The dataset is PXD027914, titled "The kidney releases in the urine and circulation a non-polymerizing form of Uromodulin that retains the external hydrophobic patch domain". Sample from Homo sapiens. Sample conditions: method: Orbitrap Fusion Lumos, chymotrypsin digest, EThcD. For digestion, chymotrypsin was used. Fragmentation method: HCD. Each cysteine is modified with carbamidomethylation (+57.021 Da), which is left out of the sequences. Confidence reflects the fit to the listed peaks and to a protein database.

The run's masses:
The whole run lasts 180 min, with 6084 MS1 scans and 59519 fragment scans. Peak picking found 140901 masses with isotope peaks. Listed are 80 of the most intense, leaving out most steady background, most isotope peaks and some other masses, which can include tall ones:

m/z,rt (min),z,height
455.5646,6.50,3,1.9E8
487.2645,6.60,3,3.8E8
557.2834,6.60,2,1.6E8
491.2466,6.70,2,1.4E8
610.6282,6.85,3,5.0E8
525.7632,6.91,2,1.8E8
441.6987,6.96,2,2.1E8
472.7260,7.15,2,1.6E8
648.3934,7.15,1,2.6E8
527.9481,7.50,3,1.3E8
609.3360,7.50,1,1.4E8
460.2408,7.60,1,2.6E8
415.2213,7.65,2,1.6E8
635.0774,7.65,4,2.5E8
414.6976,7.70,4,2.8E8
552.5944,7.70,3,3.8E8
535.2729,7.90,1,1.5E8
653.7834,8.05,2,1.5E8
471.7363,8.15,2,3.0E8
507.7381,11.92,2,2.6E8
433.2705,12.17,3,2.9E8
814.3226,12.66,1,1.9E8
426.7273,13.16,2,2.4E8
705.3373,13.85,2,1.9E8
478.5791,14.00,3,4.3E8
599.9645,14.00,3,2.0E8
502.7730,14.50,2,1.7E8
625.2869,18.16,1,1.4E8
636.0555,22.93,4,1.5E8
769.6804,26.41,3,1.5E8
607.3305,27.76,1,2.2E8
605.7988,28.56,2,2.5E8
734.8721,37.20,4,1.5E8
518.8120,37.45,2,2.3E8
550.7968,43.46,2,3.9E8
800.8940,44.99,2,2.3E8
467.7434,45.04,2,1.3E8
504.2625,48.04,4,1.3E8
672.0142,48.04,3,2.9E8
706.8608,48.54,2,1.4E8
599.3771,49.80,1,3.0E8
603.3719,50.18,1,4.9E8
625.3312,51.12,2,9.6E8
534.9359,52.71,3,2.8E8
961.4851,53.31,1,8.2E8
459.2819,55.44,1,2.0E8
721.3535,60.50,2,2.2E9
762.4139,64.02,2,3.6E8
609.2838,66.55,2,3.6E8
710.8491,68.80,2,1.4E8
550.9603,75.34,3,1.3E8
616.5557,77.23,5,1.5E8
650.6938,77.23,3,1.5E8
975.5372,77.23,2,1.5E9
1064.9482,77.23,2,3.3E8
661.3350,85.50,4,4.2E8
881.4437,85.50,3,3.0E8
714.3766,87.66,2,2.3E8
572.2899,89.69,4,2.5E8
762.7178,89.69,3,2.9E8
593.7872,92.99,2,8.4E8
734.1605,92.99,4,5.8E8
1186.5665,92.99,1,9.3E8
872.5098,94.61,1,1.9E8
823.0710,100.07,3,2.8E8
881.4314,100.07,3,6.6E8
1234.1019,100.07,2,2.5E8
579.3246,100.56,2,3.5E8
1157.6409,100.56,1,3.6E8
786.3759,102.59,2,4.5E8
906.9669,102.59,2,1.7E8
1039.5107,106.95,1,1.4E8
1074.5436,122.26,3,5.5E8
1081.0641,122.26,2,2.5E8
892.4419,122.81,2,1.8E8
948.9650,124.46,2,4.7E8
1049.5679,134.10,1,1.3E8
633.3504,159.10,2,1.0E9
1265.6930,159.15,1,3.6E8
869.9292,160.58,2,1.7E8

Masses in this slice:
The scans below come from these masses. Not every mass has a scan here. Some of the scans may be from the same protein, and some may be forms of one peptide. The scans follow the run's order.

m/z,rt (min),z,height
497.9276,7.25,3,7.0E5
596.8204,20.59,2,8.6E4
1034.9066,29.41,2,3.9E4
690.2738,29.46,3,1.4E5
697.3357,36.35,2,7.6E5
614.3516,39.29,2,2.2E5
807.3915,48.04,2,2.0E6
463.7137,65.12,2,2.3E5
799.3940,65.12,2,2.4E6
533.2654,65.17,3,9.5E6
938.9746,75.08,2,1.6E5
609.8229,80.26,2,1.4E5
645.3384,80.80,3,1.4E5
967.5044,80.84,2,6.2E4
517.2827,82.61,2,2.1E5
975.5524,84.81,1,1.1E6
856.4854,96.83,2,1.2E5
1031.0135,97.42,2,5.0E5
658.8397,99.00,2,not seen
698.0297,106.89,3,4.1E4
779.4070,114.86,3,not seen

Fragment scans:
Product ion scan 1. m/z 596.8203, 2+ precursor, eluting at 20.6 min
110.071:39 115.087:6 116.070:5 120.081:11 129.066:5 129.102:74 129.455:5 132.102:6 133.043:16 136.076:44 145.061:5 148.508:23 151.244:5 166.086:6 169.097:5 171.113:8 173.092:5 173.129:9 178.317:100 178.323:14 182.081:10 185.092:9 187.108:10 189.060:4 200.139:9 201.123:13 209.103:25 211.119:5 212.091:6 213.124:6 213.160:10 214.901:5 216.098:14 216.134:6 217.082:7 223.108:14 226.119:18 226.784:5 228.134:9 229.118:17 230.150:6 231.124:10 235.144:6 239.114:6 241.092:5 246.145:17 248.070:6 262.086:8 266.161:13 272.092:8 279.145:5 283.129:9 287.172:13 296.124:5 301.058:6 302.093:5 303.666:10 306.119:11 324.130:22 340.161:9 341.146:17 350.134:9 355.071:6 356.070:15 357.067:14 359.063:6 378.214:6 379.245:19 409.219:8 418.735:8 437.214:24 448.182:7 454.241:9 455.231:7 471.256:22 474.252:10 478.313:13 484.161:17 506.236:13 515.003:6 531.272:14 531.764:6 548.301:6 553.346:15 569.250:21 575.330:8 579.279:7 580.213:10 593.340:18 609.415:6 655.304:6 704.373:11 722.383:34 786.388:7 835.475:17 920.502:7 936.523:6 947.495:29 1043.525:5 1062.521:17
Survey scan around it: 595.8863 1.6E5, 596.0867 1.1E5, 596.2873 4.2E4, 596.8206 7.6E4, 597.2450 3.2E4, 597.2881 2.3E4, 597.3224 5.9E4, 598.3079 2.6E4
Identified fragments: y1 (132.102), y2 (246.145), y4 (471.256), b2 (266.161), b3 (379.245), b4 (478.313), b5 (593.340), b6 (722.383), b8 (947.495), b8++ (474.252), b9++ (531.272), y2-H2O (228.134), y2-NH3 (229.118), b5-H2O (575.330), b6-H2O (704.373), b9-H2O (1043.525), internal-PQN (340.161), immonium H (110.071)
Match: KHLVDEPQNL
Match probability: 99%

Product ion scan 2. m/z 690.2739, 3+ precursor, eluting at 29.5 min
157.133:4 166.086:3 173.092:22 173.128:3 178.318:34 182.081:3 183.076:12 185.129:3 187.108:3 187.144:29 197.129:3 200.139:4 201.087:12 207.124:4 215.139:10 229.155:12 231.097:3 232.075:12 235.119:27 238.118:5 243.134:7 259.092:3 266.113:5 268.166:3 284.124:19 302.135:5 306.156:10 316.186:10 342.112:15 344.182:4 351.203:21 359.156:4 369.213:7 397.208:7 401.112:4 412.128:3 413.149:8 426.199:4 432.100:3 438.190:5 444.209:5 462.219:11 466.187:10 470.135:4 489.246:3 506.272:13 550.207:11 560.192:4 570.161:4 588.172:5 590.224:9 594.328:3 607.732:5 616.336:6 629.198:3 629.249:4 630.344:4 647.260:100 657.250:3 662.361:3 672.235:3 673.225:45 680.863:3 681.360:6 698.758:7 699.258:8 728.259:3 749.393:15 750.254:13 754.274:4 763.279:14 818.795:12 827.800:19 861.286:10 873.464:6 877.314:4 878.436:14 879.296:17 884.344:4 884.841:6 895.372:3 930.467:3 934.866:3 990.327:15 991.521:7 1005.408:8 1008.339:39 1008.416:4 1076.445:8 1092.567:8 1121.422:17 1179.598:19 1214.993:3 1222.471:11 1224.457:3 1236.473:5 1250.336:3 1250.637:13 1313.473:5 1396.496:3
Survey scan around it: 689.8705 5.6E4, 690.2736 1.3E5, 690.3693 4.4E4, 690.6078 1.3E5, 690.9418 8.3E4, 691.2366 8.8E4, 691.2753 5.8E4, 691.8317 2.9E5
Identified fragments: y1 (182.081), y2 (342.112), y3 (413.149), y4 (550.207), y5 (647.260), y7 (877.314), y8 (1005.408), y9 (1076.445), y10 (1236.473), y11 (1396.496), y11++ (698.758), y12++ (763.279), y13++ (827.800), y14++ (884.344), y15++ (934.866), b2 (201.087), b3 (302.135), y12-H2O++ (754.274), y13-H2O++ (818.795), b2-H2O (183.076), b3-H2O (284.124), b4-H2O (397.208), a2 (173.092), internal-PHA (306.156), internal-TLE (344.182), internal-KDD (359.156), internal-PHAC (466.187), y11++ iso1 (699.258), y14++ iso1 (884.841)
Match: EATLEECCAKDDPHACY
Match probability: 99%
Likely co-fragmented peptide: KASTLESGVPSRF (2+, m/z 689.87): y1 (166.086), b2 (200.139), y4 (506.272), b6 (630.344), y6 (662.361), y7 (749.393), b9 (873.464), y8 (878.436), y9 (991.521), y10 (1092.567), y11 (1179.598), y12 (1250.637)

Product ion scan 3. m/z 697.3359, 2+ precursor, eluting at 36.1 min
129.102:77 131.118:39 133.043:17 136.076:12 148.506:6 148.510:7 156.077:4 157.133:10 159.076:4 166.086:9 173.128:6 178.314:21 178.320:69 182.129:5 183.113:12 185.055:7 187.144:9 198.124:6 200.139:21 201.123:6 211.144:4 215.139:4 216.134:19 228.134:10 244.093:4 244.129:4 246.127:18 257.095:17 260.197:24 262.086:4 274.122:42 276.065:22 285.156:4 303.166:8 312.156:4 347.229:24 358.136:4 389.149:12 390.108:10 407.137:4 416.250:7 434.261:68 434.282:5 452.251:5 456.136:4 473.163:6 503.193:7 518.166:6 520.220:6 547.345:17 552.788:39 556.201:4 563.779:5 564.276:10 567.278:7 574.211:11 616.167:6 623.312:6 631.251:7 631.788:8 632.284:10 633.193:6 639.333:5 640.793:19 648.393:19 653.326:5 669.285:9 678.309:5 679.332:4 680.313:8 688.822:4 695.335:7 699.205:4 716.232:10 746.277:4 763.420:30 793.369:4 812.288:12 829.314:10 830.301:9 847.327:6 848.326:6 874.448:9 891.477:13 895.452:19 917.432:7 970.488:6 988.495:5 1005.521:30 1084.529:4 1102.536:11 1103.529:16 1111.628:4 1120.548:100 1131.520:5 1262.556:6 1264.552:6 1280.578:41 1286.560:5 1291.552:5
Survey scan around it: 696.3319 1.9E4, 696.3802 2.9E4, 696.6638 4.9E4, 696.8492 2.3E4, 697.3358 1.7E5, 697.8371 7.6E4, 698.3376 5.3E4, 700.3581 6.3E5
Identified fragments: y2 (260.197), y3 (347.229), y4 (434.261), y5 (547.345), y6 (648.393), y7 (763.420), y8 (891.477), y9 (1005.521), y10 (1120.548), y11 (1280.578), y11++ (640.793), b2 (274.122), b3 (389.149), b4 (503.193), b5 (631.251), b6 (746.277), b7 (847.327), b11++ (631.788), y4-H2O (416.250), y8-NH3 (874.448), y9-NH3 (988.495), y10-H2O (1102.536), y10-NH3 (1103.529), y11-NH3++ (632.284), b7-H2O (829.314), b7-NH3 (830.301), a2 (246.127), prec-NH3++ (688.822), internal-IS-CO (173.128), internal-IS-H2O (183.113), internal-TI-CO (187.144), internal-SK-H2O (198.124), internal-IS (201.123), internal-TI (215.139), internal-SK (216.134), internal-QD (244.093), internal-CD (276.065), internal-SSK-H2O (285.156), internal-SSK (303.166), internal-DNQ (358.136), internal-CDN (390.108), internal-DNQD (473.163), internal-CDNQ (518.166), immonium C(cam) (133.043)
Match: ICDNQDTISSKL
Match probability: 99%

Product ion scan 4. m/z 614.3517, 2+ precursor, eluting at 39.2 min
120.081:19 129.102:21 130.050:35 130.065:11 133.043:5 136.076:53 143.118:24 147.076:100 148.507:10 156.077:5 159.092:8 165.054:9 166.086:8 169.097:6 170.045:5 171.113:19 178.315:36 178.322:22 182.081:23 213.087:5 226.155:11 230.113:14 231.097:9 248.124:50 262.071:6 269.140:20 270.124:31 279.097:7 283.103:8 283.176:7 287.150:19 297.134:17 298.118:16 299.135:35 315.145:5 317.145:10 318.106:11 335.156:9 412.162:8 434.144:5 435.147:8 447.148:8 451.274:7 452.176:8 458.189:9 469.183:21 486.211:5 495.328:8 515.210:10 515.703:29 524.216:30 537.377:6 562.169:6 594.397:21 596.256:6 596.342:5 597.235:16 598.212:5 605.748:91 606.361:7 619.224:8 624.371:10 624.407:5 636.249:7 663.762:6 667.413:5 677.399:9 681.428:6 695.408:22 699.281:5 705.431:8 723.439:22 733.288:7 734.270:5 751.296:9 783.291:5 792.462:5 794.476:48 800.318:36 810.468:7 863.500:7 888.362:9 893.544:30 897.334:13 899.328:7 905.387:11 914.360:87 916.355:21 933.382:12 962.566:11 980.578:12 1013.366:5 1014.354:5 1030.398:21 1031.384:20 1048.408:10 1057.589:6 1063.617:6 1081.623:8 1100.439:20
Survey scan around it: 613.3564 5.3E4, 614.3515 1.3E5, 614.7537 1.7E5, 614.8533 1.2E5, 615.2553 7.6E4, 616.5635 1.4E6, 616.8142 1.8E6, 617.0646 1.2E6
Identified fragments: y1 (147.076), y2 (248.124), y3 (335.156), y10 (1057.589), b2 (171.113), b7 (695.408), b8 (794.476), b9 (893.544), b10 (980.578), b11 (1081.623), y1-NH3 (130.050), y2-H2O (230.113), y2-NH3 (231.097), y3-H2O (317.145), b7-H2O (677.399), b10-H2O (962.566), b11-H2O (1063.617), a2 (143.118), a7 (667.413), internal-GPK (283.176), internal-PKLVV (537.377), internal-PKLVVS (624.407)
Match: AVEGPKLVVSTQ
Match probability: 99%

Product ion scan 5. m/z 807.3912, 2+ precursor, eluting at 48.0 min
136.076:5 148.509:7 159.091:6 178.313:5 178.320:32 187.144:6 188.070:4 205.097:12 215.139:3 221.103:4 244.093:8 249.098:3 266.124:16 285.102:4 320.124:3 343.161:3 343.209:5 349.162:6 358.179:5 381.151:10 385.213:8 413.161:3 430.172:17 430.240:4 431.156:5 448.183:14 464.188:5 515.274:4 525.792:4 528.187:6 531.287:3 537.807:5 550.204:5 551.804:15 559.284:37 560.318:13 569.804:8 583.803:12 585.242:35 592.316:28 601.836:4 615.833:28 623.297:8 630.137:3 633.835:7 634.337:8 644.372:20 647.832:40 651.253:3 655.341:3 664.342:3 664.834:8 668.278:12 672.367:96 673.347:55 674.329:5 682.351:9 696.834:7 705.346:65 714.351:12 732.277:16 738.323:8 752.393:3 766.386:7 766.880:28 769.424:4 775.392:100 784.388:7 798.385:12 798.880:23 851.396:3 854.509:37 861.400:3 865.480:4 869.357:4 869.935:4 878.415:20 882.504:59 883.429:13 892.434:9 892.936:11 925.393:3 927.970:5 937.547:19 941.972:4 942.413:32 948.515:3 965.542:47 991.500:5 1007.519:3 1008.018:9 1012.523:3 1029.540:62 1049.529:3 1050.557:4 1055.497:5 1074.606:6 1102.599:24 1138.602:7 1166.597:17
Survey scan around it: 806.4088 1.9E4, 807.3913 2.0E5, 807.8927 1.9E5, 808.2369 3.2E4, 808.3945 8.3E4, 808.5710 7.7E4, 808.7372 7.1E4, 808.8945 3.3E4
Identified fragments: y1 (205.097), y2 (320.124), y3 (448.183), y4 (585.242), y5 (732.277), y7 (942.413), y8 (1055.497), b3 (343.209), b4 (430.240), b5 (559.284), b6 (672.367), b7 (769.424), b7++ (385.213), b8 (882.504), b9 (1029.540), b9++ (515.274), b10 (1166.597), b10++ (583.803), b11++ (647.832), b12++ (705.346), y3-H2O (430.172), y3-NH3 (431.156), y5-CH4SO (668.278), y7-CH4SO (878.415), y7-NH3 (925.393), y8-CH4SO (991.500), b6-NH3 (655.341), b7-NH3 (752.393), b8-NH3 (865.480), b9-CH4SO (965.542), b10-CH4SO (1102.599), b12-NH3++ (696.834), a5 (531.287), a6 (644.372), a8 (854.509), a10 (1138.602), prec-CH4SO++ (775.392), prec-H2O++ (798.385), prec-NH3++ (798.880), internal-QD (244.093), internal-HQ (266.124), internal-M[Oxidation]H (285.102), internal-PIM[Oxidation] (358.179), internal-HQD (381.151), internal-M[Oxidation]HQ (413.161), internal-M[Oxidation]HQD (528.187), internal-PIM[Oxidation]HQ (623.297), internal-PIM[Oxidation]HQD (738.323), immonium W (159.091)
Match: RSVSELPIM[Oxidation]HQDW
Match probability: 99%

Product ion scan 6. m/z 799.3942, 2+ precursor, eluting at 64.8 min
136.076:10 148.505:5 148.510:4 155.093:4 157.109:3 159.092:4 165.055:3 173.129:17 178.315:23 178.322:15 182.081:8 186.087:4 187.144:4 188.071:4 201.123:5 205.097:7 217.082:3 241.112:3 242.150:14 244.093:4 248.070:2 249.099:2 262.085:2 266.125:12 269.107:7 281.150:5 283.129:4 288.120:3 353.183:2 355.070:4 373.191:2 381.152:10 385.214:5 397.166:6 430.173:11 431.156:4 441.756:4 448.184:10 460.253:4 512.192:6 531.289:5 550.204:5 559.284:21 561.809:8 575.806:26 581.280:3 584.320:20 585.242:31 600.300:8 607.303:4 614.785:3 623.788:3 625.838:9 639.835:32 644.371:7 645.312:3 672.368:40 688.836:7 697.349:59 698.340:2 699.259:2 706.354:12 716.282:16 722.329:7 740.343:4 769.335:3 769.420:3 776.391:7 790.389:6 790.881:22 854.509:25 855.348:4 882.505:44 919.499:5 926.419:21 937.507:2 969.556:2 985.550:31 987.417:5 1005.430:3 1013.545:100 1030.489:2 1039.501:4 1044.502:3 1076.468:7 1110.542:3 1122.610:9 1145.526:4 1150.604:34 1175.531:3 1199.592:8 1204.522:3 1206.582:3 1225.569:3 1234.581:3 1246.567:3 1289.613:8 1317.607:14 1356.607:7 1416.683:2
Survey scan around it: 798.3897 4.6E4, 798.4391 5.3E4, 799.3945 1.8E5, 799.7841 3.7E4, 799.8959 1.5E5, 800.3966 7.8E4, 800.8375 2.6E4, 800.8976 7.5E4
Against scan 5, the neutral mass is about 15.99 Da lighter. Recurring here: scan 5's b5, b6, b7, b7++, b8, y1, y3 and y4. Shifted by that mass, divided by the ion's charge: that scan's b9 to 1013.545, b10 to 1150.604, b10++ to 575.806, b11++ to 639.835, b12++ to 697.349.
Identified fragments: y1 (205.097), y3 (448.184), y4 (585.242), y5 (716.282), y7 (926.419), y8 (1039.501), b5 (559.284), b6 (672.368), b7 (769.420), b7++ (385.214), b8 (882.505), b8++ (441.756), b9 (1013.545), b10 (1150.604), b10++ (575.806), b11++ (639.835), b12++ (697.349), y3-H2O (430.173), y3-NH3 (431.156), y5-NH3 (699.259), b12-NH3++ (688.836), a5 (531.289), a6 (644.371), a8 (854.509), a9 (985.550), a10 (1122.610), prec-H2O++ (790.389), prec-NH3++ (790.881), internal-SE (217.082), internal-MH-CO (241.112), internal-QD (244.093), internal-HQ (266.125), internal-MH (269.107), internal-HQD (381.152), internal-MHQ (397.166), internal-MHQD (512.192), internal-PIMHQ (607.303), internal-PIMHQD (722.329), immonium W (159.092)
Match: RSVSELPIMHQDW
Match probability: 99%

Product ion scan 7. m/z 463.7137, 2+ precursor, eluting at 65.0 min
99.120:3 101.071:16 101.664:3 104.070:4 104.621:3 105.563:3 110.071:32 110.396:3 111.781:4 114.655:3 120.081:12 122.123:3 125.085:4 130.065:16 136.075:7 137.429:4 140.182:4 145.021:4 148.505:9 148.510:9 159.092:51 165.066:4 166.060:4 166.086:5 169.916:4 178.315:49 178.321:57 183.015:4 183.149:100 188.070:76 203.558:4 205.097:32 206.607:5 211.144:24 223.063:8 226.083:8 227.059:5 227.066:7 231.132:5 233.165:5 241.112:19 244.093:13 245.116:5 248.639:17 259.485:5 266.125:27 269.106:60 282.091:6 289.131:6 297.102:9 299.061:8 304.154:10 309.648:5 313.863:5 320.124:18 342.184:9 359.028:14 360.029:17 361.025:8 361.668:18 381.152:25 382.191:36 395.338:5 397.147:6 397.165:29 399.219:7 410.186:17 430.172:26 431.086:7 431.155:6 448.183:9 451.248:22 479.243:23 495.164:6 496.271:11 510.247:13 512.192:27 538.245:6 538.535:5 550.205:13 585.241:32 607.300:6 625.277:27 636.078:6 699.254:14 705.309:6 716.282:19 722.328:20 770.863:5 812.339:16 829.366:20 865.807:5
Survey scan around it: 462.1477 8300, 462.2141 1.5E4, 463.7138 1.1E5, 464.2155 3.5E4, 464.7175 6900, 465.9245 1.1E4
Compared with scan 6, the neutral mass is about 671.36 Da lighter. Shared peaks include that scan's y1, y3, y4 and y5. Shifted by that mass, divided by the ion's charge: scan 6's b8 to 211.144 (b2 here), b9 to 342.184 (b3 here), b10 to 479.243 (b4 here), b11++ to 304.154 (b5++ here), b12++ to 361.668 (b6++ here).
Identified fragments: y1 (205.097), y2 (320.124), y3 (448.183), y4 (585.241), y5 (716.282), y6 (829.366), b2 (211.144), b3 (342.184), b4 (479.243), b5 (607.300), b5++ (304.154), b6 (722.328), b6++ (361.668), y3-H2O (430.172), y3-NH3 (431.155), y5-NH3 (699.254), y6-NH3 (812.339), b6-NH3 (705.309), a2 (183.149), a4 (451.248), internal-HQD (381.152), internal-IMH (382.191), internal-MHQ (397.165), internal-IMHQ (510.247), internal-MHQD (512.192), immonium Q (101.071), immonium H (110.071), immonium W (159.092)
Match: PIMHQDW
Match probability: 99%

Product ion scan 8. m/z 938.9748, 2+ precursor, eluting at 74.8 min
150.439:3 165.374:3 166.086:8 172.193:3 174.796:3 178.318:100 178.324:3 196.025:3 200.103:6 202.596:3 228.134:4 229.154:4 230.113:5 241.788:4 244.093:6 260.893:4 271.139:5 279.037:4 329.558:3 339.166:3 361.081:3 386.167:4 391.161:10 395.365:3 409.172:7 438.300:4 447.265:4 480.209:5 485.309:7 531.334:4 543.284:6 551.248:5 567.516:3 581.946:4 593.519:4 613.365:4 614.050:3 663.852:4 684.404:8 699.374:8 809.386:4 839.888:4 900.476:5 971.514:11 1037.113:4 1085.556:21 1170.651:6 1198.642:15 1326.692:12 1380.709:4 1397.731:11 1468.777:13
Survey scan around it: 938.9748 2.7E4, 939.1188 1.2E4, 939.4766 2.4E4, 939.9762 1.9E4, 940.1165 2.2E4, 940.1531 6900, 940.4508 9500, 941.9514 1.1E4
Identified fragments: y1 (166.086), y3 (409.172), y4 (480.209), y5 (551.248), b5 (485.309), b6 (613.365), b7 (684.404), b9 (900.476), b10 (971.514), b11 (1085.556), b11++ (543.284), b12 (1198.642), b13 (1326.692), b13++ (663.852), b14 (1397.731), b14++ (699.374), b15 (1468.777), y3-H2O (391.161), b14-NH3 (1380.709), a12 (1170.651), internal-QA (200.103), internal-VQ (228.134), internal-QD (244.093), internal-QAA (271.139), internal-AAQD (386.167)
Match: KGSLVQASEANLQAAQDF
Match probability: 99%

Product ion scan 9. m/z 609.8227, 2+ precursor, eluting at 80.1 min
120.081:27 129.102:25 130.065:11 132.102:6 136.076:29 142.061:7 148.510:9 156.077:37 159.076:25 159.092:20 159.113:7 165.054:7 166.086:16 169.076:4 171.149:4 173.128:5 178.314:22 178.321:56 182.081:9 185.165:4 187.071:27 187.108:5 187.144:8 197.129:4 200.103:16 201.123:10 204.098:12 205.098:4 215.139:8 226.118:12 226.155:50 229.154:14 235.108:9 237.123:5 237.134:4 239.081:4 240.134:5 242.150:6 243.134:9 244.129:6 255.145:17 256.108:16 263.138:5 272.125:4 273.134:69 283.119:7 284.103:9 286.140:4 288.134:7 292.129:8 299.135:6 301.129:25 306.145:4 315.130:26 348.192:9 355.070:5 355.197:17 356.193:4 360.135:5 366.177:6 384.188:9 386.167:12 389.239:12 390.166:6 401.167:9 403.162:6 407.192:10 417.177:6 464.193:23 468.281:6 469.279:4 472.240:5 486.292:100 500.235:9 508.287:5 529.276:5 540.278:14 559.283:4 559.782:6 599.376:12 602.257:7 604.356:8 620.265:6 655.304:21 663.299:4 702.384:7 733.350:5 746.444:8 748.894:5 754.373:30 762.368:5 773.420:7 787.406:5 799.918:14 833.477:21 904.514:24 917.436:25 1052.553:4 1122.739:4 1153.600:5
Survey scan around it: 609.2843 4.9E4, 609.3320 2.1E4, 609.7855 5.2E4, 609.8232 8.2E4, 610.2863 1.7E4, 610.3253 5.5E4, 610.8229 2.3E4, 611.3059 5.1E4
Identified fragments: y1 (132.102), y3 (389.239), y4 (486.292), y5 (599.376), y6 (746.444), y7 (833.477), y8 (904.514), b2 (187.071), b3 (315.130), b4 (386.167), b6 (620.265), b7 (733.350), y2-H2O (243.134), y4-H2O (468.281), b6-H2O (602.257), a2 (159.076), internal-ASF-H2O (288.134), internal-ASF (306.145), internal-SFL (348.192), internal-PKE (355.197), immonium F (120.081)
Match: DAQASFLPKEL
Match probability: 99%

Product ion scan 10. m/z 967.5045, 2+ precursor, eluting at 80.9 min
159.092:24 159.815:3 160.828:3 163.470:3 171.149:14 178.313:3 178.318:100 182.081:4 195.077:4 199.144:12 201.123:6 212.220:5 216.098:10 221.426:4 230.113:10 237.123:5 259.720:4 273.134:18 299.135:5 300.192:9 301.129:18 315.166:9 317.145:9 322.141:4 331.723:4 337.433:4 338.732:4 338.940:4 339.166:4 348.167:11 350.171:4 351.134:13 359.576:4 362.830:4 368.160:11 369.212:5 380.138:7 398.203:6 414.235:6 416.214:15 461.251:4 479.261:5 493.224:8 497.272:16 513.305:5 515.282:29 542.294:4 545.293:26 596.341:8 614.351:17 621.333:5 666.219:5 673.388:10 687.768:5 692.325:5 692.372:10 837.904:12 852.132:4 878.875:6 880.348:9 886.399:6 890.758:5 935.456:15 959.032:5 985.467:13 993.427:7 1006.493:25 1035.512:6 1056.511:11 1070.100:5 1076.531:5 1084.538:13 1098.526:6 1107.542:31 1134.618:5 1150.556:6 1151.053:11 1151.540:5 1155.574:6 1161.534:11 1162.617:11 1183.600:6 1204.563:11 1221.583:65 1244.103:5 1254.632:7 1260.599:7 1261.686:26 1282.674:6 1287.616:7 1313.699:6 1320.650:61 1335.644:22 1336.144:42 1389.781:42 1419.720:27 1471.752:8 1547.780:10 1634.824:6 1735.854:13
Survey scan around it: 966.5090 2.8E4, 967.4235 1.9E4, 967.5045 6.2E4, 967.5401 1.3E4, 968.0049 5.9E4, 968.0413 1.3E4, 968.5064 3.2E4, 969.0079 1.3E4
Identified fragments: y2 (237.123), y5 (621.333), y6 (692.372), y8 (935.456), y9 (1006.493), y10 (1107.542), y11 (1221.583), y12 (1320.650), y13 (1419.720), y14 (1547.780), y15 (1634.824), y16 (1735.854), b2 (199.144), b3 (300.192), b5 (515.282), b6 (614.351), y11-NH3 (1204.563), b4-H2O (369.212), b5-H2O (497.272), b6-H2O (596.341), a2 (171.149), internal-TSQ-H2O (299.135), internal-SQV (315.166), internal-TSQ (317.145), internal-SQVV (414.235), internal-VTSQ (416.214)
Match: VVTSQVVNTANEAREVAF
Match probability: 99%

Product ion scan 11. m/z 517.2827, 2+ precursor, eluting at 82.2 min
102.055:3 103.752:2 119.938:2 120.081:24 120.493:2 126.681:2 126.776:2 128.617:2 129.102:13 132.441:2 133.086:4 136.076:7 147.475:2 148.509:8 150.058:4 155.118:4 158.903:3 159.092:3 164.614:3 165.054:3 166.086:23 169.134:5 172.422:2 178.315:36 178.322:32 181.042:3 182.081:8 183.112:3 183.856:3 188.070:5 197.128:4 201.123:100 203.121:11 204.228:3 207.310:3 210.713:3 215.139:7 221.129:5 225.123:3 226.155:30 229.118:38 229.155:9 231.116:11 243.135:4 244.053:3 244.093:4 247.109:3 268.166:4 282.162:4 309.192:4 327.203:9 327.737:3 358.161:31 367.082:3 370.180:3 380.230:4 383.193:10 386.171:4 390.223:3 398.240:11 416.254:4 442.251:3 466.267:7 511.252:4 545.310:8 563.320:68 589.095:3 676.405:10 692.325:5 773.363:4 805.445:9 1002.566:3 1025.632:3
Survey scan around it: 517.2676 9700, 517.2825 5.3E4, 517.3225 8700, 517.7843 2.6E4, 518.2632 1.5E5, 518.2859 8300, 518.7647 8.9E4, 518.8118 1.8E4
Identified fragments: y1 (166.086), y4 (466.267), y5 (563.320), y5++ (282.162), y6 (676.405), y7 (805.445), b2 (229.118), b3 (358.161), y4-NH3++ (225.123), y5-H2O (545.310), b7-H2O++ (390.223), a2 (201.123), internal-LE-CO (215.139), internal-PK (226.155), internal-LE (243.135), internal-PKT-H2O (309.192), internal-PKT (327.203), internal-PKTA (398.240), immonium E (102.055), immonium F (120.081)
Match: DLEIPKTAF
Match probability: 99%

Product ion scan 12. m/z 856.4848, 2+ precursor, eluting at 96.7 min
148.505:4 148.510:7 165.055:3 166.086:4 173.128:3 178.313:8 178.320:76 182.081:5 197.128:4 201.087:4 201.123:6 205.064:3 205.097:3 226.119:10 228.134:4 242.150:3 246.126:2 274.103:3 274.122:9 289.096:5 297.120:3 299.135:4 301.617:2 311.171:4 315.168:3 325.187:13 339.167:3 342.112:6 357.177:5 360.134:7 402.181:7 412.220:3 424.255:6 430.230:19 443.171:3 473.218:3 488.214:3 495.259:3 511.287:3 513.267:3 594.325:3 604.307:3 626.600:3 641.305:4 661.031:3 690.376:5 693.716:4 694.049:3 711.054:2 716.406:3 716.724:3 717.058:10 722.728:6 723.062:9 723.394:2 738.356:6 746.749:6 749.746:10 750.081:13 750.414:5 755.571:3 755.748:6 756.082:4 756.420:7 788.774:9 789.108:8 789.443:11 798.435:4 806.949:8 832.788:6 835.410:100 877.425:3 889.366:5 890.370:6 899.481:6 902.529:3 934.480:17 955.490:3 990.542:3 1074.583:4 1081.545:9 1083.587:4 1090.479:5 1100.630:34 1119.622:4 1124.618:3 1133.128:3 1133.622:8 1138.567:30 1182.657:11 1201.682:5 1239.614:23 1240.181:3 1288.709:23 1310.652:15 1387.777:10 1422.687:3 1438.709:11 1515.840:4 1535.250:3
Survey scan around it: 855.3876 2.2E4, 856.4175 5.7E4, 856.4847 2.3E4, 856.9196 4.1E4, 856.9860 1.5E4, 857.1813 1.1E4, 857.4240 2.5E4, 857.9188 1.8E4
Identified fragments: y6 (690.376), y7 (789.443), y8 (902.529), y10 (1100.630), y11 (1201.682), y12 (1288.709), y13 (1387.777), y14 (1515.840), y15++ (806.949), b2 (197.128), b3 (325.187), b4 (424.255), b5 (511.287), y2-H2O (201.123), y15-NH3++ (798.435), b6-H2O (594.325), b11-H2O (1133.622)
Match: VPQVSTPTLVEVSRSL
Match probability: 99%

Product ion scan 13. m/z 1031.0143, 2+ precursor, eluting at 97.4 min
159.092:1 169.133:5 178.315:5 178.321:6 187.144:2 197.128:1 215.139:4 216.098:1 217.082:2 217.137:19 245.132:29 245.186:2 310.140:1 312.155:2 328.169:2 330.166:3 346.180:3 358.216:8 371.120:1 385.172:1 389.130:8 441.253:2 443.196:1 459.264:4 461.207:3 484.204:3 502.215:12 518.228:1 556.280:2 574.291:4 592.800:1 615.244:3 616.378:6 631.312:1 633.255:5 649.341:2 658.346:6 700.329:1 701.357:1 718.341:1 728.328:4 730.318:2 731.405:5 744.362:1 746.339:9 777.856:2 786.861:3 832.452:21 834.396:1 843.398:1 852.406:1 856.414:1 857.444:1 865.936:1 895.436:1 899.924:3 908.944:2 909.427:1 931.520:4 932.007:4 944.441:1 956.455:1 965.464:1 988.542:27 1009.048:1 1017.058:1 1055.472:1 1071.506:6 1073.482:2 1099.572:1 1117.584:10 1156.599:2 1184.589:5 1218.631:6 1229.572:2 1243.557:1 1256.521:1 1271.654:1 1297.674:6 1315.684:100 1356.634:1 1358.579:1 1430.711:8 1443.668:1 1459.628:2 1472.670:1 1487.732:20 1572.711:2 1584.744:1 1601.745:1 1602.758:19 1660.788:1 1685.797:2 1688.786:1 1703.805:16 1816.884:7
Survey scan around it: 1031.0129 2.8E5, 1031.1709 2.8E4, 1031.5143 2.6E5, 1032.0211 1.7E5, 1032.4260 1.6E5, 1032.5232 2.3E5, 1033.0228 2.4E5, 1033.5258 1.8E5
Identified fragments: y2 (245.186), y5 (616.378), y6 (731.405), y7 (832.452), y8 (931.520), y9 (988.542), y10 (1117.584), y11 (1218.631), y12 (1315.684), y12++ (658.346), y13 (1430.711), y14 (1487.732), y15 (1602.758), y16 (1703.805), y16++ (852.406), y17 (1816.884), y17++ (908.944), b2 (245.132), b3 (358.216), b4 (459.264), b5 (574.291), b6 (631.312), b7 (746.339), b8 (843.398), b9 (944.441), b10 (1073.482), b12 (1229.572), b15 (1601.745), b16 (1688.786), b18++ (965.464), y10-H2O (1099.572), y12-H2O (1297.674), y12-H2O++ (649.341), y16-H2O (1685.797), b4-H2O (441.253), b5-H2O (556.280), b7-H2O (728.328), b10-H2O (1055.472), b17-H2O++ (899.924), b18-H2O++ (956.455), a2 (217.137), a7 (718.341), a16 (1660.788), internal-LT-CO (187.144), internal-LT-H2O (197.128), internal-LT (215.139), internal-SQ (216.098), internal-TD (217.082), internal-LTD-H2O (312.155), internal-MLT-H2O (328.169), internal-LTD (330.166), internal-MLT (346.180), internal-PTEG (385.172), internal-TDGD (389.130), internal-MLTD (461.207)
Match: IMLTDGDPTEGVTDRSQIL
Match probability: 99%

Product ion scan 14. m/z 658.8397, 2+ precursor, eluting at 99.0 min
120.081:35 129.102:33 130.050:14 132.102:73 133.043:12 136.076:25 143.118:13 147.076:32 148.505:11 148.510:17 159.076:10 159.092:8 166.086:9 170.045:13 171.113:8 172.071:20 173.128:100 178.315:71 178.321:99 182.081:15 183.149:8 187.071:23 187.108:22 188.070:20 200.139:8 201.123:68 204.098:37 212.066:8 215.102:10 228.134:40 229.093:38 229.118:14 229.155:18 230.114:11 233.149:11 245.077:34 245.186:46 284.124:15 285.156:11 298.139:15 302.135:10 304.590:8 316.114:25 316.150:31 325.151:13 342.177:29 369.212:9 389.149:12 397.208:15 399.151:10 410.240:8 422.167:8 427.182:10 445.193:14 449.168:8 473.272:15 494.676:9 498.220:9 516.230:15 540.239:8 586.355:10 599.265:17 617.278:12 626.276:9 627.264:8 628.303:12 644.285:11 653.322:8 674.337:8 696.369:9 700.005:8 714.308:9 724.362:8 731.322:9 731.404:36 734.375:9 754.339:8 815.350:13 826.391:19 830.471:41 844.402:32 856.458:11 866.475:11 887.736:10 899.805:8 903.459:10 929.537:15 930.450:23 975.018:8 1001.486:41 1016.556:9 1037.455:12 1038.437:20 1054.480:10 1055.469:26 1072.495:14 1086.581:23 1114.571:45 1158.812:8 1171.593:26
Identified fragments: y1 (132.102), y2 (245.186), y5 (473.272), y6 (586.355), b2 (201.123), b3 (316.150), b4 (445.193), b5 (516.230), b6 (617.278), b7 (731.322), b8 (844.402), b11 (1072.495), b3-H2O (298.139), b4-H2O (427.182), b5-H2O (498.220), b6-H2O (599.265), b8-H2O (826.391), b11-H2O (1054.480), b11-NH3 (1055.469), a2 (173.128), internal-GGL (228.134), internal-NGG (229.093), internal-EAT-H2O (284.124), internal-LNG (285.156), internal-EAT (302.135), internal-DEA (316.114), internal-NLN (342.177)
Match: SLDEATNLNGGLL
Match probability: 99%

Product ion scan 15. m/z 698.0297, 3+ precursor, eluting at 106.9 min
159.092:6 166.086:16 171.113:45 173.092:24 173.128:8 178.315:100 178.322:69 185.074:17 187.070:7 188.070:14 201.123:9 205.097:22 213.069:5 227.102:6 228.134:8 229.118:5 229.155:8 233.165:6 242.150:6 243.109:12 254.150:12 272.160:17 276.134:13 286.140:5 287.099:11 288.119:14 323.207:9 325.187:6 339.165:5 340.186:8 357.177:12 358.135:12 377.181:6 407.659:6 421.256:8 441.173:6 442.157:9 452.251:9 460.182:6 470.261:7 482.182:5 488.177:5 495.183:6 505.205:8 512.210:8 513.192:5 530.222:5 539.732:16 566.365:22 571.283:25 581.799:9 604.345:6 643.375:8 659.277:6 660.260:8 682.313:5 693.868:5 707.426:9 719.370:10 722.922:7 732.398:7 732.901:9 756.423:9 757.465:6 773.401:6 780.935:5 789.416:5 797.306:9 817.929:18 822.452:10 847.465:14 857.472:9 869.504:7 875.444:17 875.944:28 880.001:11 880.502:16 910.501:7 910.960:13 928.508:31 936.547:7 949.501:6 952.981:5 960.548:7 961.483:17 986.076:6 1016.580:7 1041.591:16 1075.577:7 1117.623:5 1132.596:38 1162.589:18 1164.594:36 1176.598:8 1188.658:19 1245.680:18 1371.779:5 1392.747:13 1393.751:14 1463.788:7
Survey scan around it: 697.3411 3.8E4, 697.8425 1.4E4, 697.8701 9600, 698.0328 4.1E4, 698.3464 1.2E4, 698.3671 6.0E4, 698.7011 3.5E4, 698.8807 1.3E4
Identified fragments: y1 (205.097), y2 (276.134), y3 (377.181), y5 (604.345), y6 (719.370), y7 (847.465), y8 (960.548), y9 (1075.577), y10 (1132.596), y11 (1245.680), y12 (1392.747), y13 (1463.788), y13++ (732.398), y14++ (789.416), y15++ (817.929), y16++ (875.444), y17++ (910.960), y18++ (961.483), b2 (171.113), b3 (272.160), b3-H2O (254.150), b4-H2O (325.187), b8-H2O (682.313), internal-GNA (243.109), internal-IGD (286.140), internal-DGN (287.099), internal-TAD (288.119), internal-ADGN (358.135), immonium W (159.092), y13++ iso1 (732.901), y16++ iso1 (875.944), y12 iso1 (1393.751)
Match: AVTADGNAFIGDIKDKVTAW
Match probability: 99%

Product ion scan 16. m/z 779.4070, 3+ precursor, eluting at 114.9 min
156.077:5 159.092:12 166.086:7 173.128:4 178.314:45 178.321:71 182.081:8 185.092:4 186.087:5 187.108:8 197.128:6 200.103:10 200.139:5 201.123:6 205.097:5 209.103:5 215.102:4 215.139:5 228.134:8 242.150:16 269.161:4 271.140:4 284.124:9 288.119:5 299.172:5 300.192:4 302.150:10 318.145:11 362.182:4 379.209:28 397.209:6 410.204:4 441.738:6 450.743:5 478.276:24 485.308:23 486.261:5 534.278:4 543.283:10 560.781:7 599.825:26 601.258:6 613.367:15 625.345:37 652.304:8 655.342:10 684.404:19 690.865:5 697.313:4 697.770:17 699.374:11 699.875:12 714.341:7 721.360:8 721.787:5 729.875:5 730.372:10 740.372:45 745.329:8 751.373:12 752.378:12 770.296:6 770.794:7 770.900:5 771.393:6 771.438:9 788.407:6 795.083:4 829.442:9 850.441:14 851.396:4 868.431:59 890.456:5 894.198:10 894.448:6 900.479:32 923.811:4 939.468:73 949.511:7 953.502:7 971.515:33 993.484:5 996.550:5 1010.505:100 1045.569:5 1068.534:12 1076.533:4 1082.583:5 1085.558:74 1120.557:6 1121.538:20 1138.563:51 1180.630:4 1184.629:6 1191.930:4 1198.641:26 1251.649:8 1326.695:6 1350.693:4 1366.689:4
Against scan 8, the neutral mass is about 459.26 Da heavier. Shared peaks include scan 8's b9, b10, b11, b11++, b12, b13, b14++ and y1. Shifted by that mass: that scan's y3 to 868.431 (y7 here), y4 to 939.468 (y8 here), y5 to 1010.505 (y9 here).
Identified fragments: y1 (166.086), y3 (379.209), y4 (478.276), y5 (625.345), y6 (740.372), y7 (868.431), y8 (939.468), y9 (1010.505), y10 (1138.563), y11 (1251.649), b5 (485.308), b6 (613.367), b7 (684.404), b8 (771.438), b9 (900.479), b9++ (450.743), b10 (971.515), b10++ (486.261), b11 (1085.558), b11++ (543.283), b12 (1198.641), b12++ (599.825), b13 (1326.695), b14++ (699.374), y2-H2O (205.097), y3-NH3 (362.182), y7-NH3 (851.396), y9-NH3 (993.484), y10-H2O (1120.557), y10-NH3 (1121.538), y10-H2O++ (560.781), b9-H2O++ (441.738), b10-H2O (953.502), b11-NH3 (1068.534), b11-H2O++ (534.278), b12-H2O (1180.630), b13-NH3++ (655.342), b14-NH3++ (690.865), internal-SL-CO (173.128), internal-AN (186.087), internal-QA (200.103), internal-VQ-CO (200.139), internal-SL (201.123), internal-VQ (228.134), internal-LQ (242.150), internal-QAA (271.140), internal-ASE (288.119), internal-VQA (299.172), internal-SLV (300.192), b14++ iso1 (699.875)
Match: KGSLVQASEANLQAAQDFVRGF
Match probability: 99%

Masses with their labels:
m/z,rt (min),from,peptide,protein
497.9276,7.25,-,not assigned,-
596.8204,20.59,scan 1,KHLVDEPQNL,"ALB of Bos taurus, a contaminant"
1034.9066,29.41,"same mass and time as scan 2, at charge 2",EATLEECCAKDDPHACY,"ALB of Bos taurus, a contaminant"
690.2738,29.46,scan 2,EATLEECCAKDDPHACY,"ALB of Bos taurus, a contaminant"
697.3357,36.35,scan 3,ICDNQDTISSKL,"ALB of Bos taurus, a contaminant"
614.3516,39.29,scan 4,AVEGPKLVVSTQ,"ALB of Bos taurus, a contaminant"
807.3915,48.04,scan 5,RSVSELPIM[Oxidation]HQDW,-
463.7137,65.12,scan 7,PIMHQDW,-
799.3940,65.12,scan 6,RSVSELPIMHQDW,-
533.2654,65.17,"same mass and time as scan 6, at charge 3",RSVSELPIMHQDW,-
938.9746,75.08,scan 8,KGSLVQASEANLQAAQDF,ITIH1
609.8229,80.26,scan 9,DAQASFLPKEL,ITIH1
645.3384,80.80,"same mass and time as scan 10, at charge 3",VVTSQVVNTANEAREVAF,ITIH1
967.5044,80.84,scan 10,VVTSQVVNTANEAREVAF,ITIH1
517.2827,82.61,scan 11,DLEIPKTAF,ITIH1
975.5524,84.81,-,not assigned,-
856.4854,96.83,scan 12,VPQVSTPTLVEVSRSL,"ALB of Bos taurus, a contaminant"
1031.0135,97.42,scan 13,IMLTDGDPTEGVTDRSQIL,ITIH1
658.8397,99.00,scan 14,SLDEATNLNGGLL,ITIH1
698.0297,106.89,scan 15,AVTADGNAFIGDIKDKVTAW,ITIH1
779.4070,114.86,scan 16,KGSLVQASEANLQAAQDFVRGF,ITIH1

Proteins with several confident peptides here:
- Scans 1, 2, 3, 4 and 12: 5 peptides of Albumin (ALB, P02769, Bos taurus), a common contaminant. These scans cover residues 287-298, 377-393, 401-410, 438-453 and 592-603 of its 607 residues.
- Scans 8, 9, 10, 11, 13, 14, 15 and 16: 8 peptides of Inter-alpha-trypsin inhibitor heavy chain H1 (ITIH1, P19827). These scans cover residues 70-96, 101-120, 206-216, 341-375 and 399-417 of its 911 residues.